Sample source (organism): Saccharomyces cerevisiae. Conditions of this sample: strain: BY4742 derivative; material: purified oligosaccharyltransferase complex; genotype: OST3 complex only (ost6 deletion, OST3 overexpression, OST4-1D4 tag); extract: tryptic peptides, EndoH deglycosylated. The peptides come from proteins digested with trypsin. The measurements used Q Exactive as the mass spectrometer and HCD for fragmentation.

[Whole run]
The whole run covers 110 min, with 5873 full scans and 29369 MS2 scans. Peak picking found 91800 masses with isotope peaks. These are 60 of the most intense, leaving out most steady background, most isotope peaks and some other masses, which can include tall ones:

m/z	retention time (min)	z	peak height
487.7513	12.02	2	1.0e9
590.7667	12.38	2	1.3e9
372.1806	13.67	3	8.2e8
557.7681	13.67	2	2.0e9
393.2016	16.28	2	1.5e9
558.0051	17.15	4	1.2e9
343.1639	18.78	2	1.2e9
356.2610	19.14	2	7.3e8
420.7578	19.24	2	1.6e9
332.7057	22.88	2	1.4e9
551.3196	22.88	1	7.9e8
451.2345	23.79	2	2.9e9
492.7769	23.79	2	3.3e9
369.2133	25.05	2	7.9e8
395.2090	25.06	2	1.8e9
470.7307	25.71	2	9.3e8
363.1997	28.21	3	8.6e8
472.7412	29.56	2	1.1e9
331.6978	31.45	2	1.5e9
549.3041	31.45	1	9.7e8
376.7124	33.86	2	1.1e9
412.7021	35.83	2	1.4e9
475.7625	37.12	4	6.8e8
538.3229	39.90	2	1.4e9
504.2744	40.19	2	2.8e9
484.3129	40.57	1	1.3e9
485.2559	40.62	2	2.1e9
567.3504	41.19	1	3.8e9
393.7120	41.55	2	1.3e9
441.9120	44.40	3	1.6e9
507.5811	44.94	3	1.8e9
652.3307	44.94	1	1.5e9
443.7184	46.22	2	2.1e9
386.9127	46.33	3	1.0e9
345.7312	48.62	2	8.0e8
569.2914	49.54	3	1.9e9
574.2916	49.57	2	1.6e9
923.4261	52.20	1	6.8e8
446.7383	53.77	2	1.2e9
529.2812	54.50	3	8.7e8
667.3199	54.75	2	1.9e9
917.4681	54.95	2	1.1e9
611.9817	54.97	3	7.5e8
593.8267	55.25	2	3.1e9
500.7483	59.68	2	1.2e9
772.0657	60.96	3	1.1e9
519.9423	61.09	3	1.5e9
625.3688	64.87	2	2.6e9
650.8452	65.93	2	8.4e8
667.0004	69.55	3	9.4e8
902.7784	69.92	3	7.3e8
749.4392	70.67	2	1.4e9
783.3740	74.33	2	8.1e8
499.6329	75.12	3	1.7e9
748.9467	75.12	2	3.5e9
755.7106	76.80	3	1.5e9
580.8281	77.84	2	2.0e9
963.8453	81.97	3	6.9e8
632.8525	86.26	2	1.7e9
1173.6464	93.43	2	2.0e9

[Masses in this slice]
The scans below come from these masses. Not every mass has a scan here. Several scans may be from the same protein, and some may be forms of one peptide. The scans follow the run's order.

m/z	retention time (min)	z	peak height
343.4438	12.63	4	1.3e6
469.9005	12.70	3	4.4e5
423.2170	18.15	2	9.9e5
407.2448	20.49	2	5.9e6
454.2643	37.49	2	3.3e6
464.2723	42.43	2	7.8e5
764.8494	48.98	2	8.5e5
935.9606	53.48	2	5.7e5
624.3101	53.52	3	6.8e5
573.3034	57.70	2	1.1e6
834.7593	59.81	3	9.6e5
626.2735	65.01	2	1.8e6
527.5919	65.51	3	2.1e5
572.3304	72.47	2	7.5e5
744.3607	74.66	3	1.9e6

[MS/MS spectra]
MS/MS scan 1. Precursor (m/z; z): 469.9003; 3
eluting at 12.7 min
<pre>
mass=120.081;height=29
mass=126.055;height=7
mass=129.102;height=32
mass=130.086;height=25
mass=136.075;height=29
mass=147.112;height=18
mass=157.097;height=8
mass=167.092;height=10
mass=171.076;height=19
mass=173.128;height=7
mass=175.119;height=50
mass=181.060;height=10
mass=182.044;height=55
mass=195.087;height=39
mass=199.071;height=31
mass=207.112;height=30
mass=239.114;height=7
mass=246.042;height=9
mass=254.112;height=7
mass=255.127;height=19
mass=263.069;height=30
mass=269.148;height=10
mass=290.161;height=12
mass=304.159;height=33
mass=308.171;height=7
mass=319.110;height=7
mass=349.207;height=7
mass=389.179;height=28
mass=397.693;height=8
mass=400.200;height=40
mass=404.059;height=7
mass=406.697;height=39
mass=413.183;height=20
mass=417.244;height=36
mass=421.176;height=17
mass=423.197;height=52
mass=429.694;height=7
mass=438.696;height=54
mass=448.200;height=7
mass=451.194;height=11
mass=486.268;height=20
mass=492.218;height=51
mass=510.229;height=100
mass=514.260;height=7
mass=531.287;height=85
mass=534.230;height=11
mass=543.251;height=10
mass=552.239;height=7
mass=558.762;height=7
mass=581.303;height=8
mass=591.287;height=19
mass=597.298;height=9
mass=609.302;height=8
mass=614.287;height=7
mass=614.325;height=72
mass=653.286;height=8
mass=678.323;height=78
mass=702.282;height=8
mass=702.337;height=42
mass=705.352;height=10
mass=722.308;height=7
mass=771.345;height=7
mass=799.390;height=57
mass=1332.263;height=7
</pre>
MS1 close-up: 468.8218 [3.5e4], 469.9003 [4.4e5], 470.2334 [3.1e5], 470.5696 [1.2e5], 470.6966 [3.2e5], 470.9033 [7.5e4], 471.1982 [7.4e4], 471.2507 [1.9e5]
Peptide call: HGLDSVPSEHTTK
Estimated probability: 99%
From: Altered inheritance of mitochondria protein 3 (AIM3, P38266)
Peak annotations: y1 147.112; y3 349.207; y4 486.268; y6 702.337; y7 799.390; y7^2 400.200; b2 195.087; b3 308.171; b4 423.197; b5 510.229; b6 609.302; y1-H2O 129.102; y1-NH3 130.086; y5-H2O 597.298; b3-H2O 290.161; b5-H2O 492.218; b6-H2O 591.287; a2 167.092; a6 581.303; int PSEH 451.194; int PSEHT 552.239; int PSEHTT 653.286

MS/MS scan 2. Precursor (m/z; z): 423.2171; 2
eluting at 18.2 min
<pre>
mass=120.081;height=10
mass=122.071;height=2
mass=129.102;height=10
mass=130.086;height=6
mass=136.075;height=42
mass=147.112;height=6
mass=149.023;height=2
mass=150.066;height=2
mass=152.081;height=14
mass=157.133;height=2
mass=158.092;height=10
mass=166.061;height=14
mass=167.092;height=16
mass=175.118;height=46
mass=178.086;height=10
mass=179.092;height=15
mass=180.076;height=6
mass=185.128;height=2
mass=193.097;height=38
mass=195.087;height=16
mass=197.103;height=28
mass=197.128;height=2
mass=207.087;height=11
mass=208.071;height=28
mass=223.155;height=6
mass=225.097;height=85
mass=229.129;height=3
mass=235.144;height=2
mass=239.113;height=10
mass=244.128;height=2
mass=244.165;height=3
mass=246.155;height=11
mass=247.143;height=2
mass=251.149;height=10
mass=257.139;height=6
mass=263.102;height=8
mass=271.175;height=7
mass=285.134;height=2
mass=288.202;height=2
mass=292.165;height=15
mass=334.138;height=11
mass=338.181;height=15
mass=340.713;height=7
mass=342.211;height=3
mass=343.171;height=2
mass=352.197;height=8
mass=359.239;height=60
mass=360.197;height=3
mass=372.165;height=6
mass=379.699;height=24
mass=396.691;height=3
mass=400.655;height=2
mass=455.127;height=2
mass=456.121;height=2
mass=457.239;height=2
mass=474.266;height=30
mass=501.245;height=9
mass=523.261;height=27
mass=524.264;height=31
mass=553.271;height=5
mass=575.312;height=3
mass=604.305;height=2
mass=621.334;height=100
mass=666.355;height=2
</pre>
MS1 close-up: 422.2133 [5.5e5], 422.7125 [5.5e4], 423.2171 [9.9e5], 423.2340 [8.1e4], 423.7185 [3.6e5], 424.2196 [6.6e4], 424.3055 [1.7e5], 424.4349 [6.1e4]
Peptide call: SHFDALR
Estimated probability: 99%
From: Nucleoporin NSP1 (NSP1, P14907)
Peak annotations: y1 175.118; y2 288.202; y3 359.239; y4 474.266; y5 621.334; y6^2 379.699; b2 225.097; b3 372.165; y1-NH3 158.092; y2-NH3 271.175; y3-NH3 342.211; y4-NH3 457.239; y5-NH3 604.305; b2-H2O 207.087; a2 197.103; int AL-CO 157.133; int AL 185.128; int HF-CO 257.139; int FD 263.102; int HF 285.134; int FDA 334.138; Imm-F 120.081

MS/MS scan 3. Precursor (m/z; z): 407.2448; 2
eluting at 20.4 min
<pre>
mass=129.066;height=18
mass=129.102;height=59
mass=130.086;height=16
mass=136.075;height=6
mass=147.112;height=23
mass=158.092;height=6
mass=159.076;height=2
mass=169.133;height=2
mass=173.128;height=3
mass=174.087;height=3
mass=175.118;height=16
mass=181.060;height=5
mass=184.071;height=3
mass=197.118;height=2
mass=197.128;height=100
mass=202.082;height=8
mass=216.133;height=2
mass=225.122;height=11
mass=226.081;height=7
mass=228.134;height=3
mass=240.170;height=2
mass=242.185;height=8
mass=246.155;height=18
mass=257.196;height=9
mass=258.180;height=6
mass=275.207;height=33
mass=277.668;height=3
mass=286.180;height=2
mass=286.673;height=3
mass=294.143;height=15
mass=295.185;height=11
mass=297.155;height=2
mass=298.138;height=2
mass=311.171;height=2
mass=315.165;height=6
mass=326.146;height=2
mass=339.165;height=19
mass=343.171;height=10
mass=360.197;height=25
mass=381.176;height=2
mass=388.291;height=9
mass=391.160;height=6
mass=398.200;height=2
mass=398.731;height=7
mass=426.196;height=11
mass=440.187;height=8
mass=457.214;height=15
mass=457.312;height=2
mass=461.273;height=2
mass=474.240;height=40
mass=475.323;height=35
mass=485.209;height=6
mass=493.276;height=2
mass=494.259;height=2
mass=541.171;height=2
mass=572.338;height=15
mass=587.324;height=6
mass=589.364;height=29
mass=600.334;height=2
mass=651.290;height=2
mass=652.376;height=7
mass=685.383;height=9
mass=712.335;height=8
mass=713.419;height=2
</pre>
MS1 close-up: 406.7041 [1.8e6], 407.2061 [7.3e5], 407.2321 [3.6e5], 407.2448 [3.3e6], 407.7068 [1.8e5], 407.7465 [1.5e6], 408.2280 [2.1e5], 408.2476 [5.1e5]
Peptide call: (-17.03)-QINSIKK
Estimated probability: 99%
From: Nucleoporin NSP1 (NSP1, P14907)
Peak annotations: y1 147.112; y2 275.207; y3 388.291; y4 475.323; y5 589.364; y5^2 295.185; b2 225.122; b3 339.165; b4 426.196; y1-H2O 129.102; y1-NH3 130.086; y2-H2O 257.196; y2-NH3 258.180; y4-H2O 457.312; y5-NH3 572.338; y5-H2O^2 286.180; y5-NH3^2 286.673; a2 197.128; a3 311.171; a4 398.200; precursor-NH3^2 398.731; int NS-CO 174.087; int NS-H2O 184.071; int NS 202.082; int IN 228.134; int IK 242.185; int INS-H2O 297.155; int INS 315.165

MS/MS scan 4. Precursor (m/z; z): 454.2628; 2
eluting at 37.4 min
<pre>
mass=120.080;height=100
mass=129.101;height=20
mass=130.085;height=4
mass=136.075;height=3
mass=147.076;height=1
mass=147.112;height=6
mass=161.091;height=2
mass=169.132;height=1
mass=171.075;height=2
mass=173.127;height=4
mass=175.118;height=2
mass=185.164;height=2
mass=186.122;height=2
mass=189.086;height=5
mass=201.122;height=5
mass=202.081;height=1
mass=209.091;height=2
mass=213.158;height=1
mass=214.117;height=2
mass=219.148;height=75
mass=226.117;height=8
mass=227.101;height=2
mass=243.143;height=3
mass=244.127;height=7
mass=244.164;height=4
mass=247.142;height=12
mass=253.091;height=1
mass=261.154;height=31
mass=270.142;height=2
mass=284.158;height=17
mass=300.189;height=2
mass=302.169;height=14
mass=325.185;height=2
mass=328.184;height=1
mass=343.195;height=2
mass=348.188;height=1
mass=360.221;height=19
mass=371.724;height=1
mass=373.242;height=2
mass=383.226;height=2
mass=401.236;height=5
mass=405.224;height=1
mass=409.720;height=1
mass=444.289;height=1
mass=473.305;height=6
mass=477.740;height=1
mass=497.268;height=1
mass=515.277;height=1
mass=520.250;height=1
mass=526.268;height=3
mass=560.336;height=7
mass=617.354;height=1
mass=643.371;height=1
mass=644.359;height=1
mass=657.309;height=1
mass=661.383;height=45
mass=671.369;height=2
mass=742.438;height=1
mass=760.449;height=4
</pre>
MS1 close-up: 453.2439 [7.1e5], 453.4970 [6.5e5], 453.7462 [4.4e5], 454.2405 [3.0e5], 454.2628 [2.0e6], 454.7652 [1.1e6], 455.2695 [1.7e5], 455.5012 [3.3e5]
Peptide call: FVTSIVNK
Estimated probability: 90%
From: UPF0674 endoplasmic reticulum membrane protein YNR021W (YNR021W, P53723)
Peak annotations: y1 147.112; y2 261.154; y3 360.221; y4 473.305; y5 560.336; y6 661.383; y7 760.449; b2 247.142; b3 348.188; y1-H2O 129.101; y1-NH3 130.085; y2-H2O 243.143; y2-NH3 244.127; y3-NH3 343.195; y6-H2O 643.371; y6-NH3 644.359; y7-H2O 742.438; y7-H2O^2 371.724; a2 219.148; int TS-CO 161.091; int TS-H2O 171.075; int VT-CO 173.127; int IV-CO 185.164; int VN-CO 186.122; int TS 189.086; int VT 201.122; int IV 213.158; int VN 214.117; int TSI-H2O 284.158; int SIV 300.189; int TSI 302.169; int VTSI 401.236; Imm-F 120.080

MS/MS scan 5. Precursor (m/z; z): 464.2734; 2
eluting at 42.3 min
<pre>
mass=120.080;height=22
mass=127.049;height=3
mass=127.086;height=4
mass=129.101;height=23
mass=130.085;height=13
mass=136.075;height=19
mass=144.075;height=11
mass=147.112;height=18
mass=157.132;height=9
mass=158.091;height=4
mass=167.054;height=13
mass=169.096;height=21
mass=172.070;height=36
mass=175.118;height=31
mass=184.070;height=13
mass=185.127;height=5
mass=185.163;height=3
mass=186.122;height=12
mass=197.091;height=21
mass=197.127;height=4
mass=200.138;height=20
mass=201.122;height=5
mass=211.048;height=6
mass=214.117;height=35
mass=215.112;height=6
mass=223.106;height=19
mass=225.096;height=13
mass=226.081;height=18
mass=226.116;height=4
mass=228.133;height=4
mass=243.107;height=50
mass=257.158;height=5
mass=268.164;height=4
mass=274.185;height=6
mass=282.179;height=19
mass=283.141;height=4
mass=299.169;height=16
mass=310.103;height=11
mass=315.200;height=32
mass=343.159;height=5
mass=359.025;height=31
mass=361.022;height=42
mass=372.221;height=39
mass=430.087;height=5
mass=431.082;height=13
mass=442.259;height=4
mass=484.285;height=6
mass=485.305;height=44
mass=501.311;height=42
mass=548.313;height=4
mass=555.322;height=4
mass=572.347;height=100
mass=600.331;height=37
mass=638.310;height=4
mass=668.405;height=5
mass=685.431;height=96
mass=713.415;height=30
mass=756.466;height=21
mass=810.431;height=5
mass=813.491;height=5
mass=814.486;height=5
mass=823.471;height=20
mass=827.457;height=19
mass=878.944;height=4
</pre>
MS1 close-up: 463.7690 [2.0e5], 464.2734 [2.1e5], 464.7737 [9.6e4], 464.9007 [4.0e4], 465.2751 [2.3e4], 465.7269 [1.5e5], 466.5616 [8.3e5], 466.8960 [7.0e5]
Peptide call: NGALANLVR
Estimated probability: 99%
From: Pentamidine resistance factor, mitochondrial (PNT1, P38969)
Peak annotations: y1 175.118; y2 274.185; y4 501.311; y5 572.347; y6 685.431; y7 756.466; y8 813.491; b2 172.070; b3 243.107; y1-NH3 158.091; y2-NH3 257.158; y4-NH3 484.285; y5-NH3 555.322; y6-NH3 668.405; b3-H2O 225.096; b3-NH3 226.081; a2 144.075; a3 215.112; int LAN 299.169

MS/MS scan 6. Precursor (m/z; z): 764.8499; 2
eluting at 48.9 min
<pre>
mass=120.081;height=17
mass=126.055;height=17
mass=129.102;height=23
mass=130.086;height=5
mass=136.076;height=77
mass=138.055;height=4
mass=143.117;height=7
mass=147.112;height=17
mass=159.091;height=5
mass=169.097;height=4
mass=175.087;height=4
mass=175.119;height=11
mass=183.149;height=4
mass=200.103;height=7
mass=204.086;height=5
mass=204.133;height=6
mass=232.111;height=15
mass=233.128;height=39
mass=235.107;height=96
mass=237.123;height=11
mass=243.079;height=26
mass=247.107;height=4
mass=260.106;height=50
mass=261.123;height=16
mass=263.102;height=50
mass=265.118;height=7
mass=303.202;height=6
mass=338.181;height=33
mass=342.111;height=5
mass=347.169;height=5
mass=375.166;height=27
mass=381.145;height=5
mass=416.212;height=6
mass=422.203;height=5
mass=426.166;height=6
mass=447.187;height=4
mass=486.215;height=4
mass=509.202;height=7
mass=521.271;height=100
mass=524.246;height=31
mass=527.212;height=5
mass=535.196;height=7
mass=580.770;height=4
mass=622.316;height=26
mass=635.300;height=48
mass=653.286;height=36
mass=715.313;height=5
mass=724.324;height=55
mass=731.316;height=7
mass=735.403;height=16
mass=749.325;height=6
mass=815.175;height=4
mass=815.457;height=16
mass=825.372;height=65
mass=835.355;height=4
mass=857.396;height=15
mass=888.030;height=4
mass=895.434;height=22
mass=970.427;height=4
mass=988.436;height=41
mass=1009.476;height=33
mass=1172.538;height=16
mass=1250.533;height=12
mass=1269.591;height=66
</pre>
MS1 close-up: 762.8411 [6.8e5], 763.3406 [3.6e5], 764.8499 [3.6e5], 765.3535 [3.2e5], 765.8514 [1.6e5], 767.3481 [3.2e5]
Peptide call: VC(+57.02)PYNC(+57.02)LTPGGYK
Estimated probability: 99%
From: Pentamidine resistance factor, mitochondrial (PNT1, P38969)
Peak annotations: y1 147.112; y5 521.271; y6 622.316; y7 735.403; y8 895.434; y9 1009.476; y10 1172.538; y11 1269.591; y11^2 635.300; y12^2 715.313; b2 260.106; y1-H2O 129.102; y1-NH3 130.086; a2 232.111; int PYN 375.166; int C(+57.02)PYN 535.196; int PYNC(+57.02)LT 749.325; Imm-Y 136.076

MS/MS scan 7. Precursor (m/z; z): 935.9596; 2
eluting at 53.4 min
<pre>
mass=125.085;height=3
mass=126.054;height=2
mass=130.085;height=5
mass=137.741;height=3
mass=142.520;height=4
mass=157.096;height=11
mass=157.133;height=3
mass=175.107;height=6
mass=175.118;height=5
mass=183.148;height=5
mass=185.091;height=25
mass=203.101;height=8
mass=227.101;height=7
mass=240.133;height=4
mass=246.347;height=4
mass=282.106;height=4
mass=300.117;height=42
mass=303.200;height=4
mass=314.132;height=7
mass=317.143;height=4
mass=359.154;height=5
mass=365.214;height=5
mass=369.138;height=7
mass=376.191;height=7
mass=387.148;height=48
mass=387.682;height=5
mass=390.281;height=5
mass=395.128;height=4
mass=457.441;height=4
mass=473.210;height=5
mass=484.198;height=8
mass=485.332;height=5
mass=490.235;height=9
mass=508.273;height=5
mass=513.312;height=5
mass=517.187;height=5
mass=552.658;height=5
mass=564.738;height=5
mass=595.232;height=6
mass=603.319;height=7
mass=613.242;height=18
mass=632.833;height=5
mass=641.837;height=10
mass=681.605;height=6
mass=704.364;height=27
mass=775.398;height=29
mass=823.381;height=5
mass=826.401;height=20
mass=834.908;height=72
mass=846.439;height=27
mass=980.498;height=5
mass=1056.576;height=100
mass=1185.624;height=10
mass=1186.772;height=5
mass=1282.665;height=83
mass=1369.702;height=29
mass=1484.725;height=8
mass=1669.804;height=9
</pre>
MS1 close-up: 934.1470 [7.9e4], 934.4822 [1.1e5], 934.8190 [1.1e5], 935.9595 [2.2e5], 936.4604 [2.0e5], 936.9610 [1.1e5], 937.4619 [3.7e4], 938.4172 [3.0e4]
Peptide call: TTPSDSPEPLAATLNSNR
Estimated probability: 99%
From: Pentamidine resistance factor, mitochondrial (PNT1, P38969)
Peak annotations: y1 175.118; y3 376.191; y4 490.235; y5 603.319; y6 704.364; y7 775.398; y8 846.439; y10 1056.576; y11 1185.624; y12 1282.665; y12^2 641.837; y13 1369.702; y14 1484.725; y16^2 834.908; b2 203.101; y4-NH3 473.210; y12-H2O^2 632.833; y16-NH3^2 826.401; b2-H2O 185.091; b5-H2O 484.198; a2 175.107; int PE 227.101; int PSD-H2O 282.106; int PSD 300.117; int SPE 314.132; int PSDS 387.148; int PEPLA 508.273; int PSDSPE 613.242

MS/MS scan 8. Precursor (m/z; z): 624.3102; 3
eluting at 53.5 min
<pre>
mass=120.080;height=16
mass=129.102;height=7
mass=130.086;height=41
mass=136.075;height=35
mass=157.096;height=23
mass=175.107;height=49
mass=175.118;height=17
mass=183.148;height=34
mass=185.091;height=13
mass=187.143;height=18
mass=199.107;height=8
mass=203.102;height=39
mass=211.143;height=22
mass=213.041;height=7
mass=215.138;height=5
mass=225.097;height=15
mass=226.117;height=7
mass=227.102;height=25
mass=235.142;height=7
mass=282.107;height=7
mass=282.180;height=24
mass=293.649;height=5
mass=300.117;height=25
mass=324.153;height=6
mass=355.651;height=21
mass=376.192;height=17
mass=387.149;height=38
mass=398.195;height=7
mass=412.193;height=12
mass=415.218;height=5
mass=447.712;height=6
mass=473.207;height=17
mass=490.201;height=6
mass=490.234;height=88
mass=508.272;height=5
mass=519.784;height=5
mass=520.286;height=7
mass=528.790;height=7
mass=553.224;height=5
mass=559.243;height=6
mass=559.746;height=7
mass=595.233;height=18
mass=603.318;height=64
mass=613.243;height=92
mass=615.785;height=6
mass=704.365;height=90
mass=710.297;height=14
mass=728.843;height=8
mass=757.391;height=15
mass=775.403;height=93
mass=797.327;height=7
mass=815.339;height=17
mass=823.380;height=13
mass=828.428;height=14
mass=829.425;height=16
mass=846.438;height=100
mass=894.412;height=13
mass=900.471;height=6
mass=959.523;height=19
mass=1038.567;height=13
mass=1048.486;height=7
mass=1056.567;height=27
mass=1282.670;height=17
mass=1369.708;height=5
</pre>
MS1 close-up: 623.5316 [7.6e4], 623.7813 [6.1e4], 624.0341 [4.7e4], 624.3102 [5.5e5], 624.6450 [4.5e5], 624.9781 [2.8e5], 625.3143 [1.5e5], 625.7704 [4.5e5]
The same neutral mass as scan 7, at another charge and at about the same time. Shared peaks include that scan's y4, y5, y6, y7, y8, y10, y12 and y13.
Peptide call: TTPSDSPEPLAATLNSNR
Estimated probability: 99%
From: Pentamidine resistance factor, mitochondrial (PNT1, P38969)
Peak annotations: y1 175.118; y3 376.192; y4 490.234; y5 603.318; y6 704.365; y7 775.403; y8 846.438; y9 959.523; y10 1056.567; y10^2 528.790; y12 1282.670; y13 1369.708; b2 203.102; b8 815.339; y4-NH3 473.207; y5-NH3^2 293.649; y7-H2O 757.391; y8-H2O 828.428; y10-H2O 1038.567; y10-H2O^2 519.784; b2-H2O 185.091; b8-H2O 797.327; a2 175.107; int PL-CO 183.148; int TL-CO 187.143; int TP 199.107; int PL 211.143; int TL 215.138; int PE 227.102; int PSD-H2O 282.107; int PLA 282.180; int PSD 300.117; int PEP 324.153; int PSDS 387.149; int PEPLA 508.272; int PSDSPE 613.243; y10-H2O^2 M+1 520.286

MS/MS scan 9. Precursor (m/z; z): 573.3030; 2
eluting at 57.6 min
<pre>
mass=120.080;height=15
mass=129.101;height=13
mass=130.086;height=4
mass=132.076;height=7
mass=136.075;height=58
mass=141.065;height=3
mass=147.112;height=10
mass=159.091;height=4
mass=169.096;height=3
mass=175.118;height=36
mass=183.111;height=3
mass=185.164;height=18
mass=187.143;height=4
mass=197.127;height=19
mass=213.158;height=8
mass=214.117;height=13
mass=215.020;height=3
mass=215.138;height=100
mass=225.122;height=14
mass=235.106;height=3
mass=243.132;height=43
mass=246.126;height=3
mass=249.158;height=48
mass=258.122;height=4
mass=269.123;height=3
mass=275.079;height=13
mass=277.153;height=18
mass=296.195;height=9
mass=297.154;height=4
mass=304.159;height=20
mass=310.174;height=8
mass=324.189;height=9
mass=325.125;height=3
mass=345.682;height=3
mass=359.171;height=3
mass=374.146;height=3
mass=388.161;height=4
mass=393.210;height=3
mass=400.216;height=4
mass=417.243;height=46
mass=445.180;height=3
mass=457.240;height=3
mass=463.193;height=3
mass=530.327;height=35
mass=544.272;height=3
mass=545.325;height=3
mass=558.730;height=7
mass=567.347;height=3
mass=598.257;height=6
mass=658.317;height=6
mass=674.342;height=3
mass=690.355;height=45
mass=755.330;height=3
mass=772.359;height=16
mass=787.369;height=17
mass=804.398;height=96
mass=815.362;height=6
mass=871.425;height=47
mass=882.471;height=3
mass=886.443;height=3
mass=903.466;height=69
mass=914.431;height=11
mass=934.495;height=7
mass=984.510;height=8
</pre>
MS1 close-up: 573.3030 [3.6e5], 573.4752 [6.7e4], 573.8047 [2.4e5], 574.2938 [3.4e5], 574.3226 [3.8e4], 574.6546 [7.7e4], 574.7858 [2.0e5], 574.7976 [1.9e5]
Peptide call: ELVNC(+57.02)ILER
Estimated probability: 99%
From: Pentamidine resistance factor, mitochondrial (PNT1, P38969)
Peak annotations: y1 175.118; y2 304.159; y3 417.243; y4 530.327; y5 690.355; y5^2 345.682; y6 804.398; y7 903.466; b2 243.132; y3-NH3 400.216; y6-NH3 787.369; y7-NH3 886.443; b2-H2O 225.122; b3-H2O 324.189; b5-H2O 598.257; a2 215.138; int LV-CO 185.164; int LV 213.158; int VN 214.117; int NC(+57.02) 275.079; int VNC(+57.02) 374.146; int NC(+57.02)I 388.161

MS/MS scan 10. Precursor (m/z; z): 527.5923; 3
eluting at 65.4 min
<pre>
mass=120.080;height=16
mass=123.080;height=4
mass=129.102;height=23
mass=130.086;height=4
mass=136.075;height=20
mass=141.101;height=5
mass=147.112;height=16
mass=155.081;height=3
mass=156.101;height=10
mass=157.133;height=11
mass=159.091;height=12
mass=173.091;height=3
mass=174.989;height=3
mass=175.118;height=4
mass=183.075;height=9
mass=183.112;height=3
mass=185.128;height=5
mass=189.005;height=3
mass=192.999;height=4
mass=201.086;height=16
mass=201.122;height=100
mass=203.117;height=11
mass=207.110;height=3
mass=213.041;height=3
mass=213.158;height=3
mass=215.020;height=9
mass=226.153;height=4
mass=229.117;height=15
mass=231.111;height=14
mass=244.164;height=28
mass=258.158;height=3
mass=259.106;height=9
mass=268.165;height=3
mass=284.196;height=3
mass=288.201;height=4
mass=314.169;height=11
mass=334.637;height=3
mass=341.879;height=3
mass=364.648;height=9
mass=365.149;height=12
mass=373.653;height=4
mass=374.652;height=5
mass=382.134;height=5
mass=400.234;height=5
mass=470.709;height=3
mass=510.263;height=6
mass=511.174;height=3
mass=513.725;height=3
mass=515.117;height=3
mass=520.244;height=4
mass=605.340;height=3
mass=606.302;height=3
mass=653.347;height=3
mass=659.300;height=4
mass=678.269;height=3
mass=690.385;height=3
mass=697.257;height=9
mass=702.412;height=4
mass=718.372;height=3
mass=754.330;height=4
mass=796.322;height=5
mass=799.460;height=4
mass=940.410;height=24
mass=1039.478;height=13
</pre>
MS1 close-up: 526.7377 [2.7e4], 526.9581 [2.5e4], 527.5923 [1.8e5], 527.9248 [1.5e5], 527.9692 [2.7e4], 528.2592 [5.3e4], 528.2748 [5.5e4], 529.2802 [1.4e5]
Peptide call: DIEAIVWEDHEPK
Estimated probability: 99%
From: Arginine permease CAN1 (CAN1, P04817)
Peak annotations: y1 147.112; y2 244.164; y4 510.263; y6 754.330; y7 940.410; y7^2 470.709; y8 1039.478; y8^2 520.244; b2 229.117; y1-H2O 129.102; y1-NH3 130.086; y2-H2O 226.153; a2 201.122; int AI-CO 157.133; int EA-CO 173.091; int EA-H2O 183.075; int AI 185.128; int EA 201.086; int IV 213.158; int AIV 284.196; int IEA 314.169; int EDH 382.134; int EDHE 511.174; Imm-W 159.091

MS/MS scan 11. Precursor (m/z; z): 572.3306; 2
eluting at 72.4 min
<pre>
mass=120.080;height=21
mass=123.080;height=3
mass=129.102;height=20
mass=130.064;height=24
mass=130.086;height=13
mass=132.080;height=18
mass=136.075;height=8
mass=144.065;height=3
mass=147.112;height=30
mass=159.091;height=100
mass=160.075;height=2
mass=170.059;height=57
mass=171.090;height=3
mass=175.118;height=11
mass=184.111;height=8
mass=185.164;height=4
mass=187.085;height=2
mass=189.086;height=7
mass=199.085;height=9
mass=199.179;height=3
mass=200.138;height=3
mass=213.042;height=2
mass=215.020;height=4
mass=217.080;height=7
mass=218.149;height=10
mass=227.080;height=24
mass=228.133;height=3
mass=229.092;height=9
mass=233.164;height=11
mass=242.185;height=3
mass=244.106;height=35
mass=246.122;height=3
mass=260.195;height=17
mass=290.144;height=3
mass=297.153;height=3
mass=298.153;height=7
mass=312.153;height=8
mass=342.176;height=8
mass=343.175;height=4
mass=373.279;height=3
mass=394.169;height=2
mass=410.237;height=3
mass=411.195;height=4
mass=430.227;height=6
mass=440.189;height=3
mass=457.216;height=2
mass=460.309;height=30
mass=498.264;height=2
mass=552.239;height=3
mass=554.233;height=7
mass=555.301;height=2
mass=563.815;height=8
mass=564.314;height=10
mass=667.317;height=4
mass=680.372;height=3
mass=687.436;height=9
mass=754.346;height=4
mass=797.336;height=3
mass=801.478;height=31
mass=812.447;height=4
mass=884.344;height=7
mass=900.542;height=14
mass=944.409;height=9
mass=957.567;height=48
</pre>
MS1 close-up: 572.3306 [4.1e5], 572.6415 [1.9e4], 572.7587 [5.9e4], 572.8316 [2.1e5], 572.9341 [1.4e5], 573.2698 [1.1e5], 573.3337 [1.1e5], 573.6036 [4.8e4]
Peptide call: WGVNNISLLK
Estimated probability: 99%
From: Pentamidine resistance factor, mitochondrial (PNT1, P38969)
Peak annotations: y1 147.112; y2 260.195; y3 373.279; y4 460.309; y6 687.436; y7 801.478; y8 900.542; y9 957.567; b2 244.106; b3 343.175; b4 457.216; y1-H2O 129.102; y1-NH3 130.086; y2-H2O 242.185; b4-NH3 440.189; b5-NH3 554.233; b6-NH3 667.317; b7-NH3 754.346; precursor-NH3^2 563.815; int NI-CO 200.138; int NI 228.133; int NN 229.092; int NNI 342.176; Imm-W 159.091; precursor-NH3^2 M+1 564.314

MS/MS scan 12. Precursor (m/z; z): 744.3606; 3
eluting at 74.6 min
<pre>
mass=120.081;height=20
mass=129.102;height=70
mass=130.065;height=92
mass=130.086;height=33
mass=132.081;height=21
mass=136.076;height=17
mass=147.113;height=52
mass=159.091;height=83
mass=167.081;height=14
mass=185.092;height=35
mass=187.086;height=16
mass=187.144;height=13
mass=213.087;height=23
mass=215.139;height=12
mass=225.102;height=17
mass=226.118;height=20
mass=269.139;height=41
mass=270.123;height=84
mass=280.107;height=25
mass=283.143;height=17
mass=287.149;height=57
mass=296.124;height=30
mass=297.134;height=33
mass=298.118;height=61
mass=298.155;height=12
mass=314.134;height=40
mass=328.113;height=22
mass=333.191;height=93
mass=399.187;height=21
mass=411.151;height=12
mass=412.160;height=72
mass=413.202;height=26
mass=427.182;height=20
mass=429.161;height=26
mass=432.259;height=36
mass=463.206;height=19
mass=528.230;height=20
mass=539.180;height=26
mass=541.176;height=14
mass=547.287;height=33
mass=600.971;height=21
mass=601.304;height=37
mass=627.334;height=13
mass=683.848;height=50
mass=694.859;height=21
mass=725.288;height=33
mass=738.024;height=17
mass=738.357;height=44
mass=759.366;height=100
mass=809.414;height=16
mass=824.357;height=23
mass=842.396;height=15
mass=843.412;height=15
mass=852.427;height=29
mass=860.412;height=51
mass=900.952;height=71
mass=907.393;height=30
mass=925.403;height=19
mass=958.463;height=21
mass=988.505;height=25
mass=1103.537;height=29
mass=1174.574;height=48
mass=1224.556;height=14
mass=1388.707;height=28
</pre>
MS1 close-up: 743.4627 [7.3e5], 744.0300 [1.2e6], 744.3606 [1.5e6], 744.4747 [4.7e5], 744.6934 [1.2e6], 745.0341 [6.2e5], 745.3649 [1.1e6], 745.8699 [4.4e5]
Peptide call: unidentified

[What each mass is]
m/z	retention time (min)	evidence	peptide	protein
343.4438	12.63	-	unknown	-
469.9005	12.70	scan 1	HGLDSVPSEHTTK	AIM3
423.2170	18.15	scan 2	SHFDALR	NSP1
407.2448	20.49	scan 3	(-17.03)-QINSIKK	NSP1
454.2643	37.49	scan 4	FVTSIVNK	YNR021W
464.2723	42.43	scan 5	NGALANLVR	PNT1
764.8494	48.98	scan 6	VC(+57.02)PYNC(+57.02)LTPGGYK	PNT1
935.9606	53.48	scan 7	TTPSDSPEPLAATLNSNR	PNT1
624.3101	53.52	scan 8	TTPSDSPEPLAATLNSNR	PNT1
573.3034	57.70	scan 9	ELVNC(+57.02)ILER	PNT1
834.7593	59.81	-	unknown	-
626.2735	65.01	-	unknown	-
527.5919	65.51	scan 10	DIEAIVWEDHEPK	CAN1
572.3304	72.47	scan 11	WGVNNISLLK	PNT1
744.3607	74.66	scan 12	unknown	-

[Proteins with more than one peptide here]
- Scans 2 and 3: 2 peptides of Nucleoporin NSP1 (NSP1, P14907). These scans cover residues 799-805 and 817-823 of its 823 residues.
- Scans 5, 6, 7, 8, 9 and 11: 5 peptides of Pentamidine resistance factor, mitochondrial (PNT1, P38969). These scans cover residues 57-74, 142-150, 222-234, 344-352 and 402-411 of its 423 residues.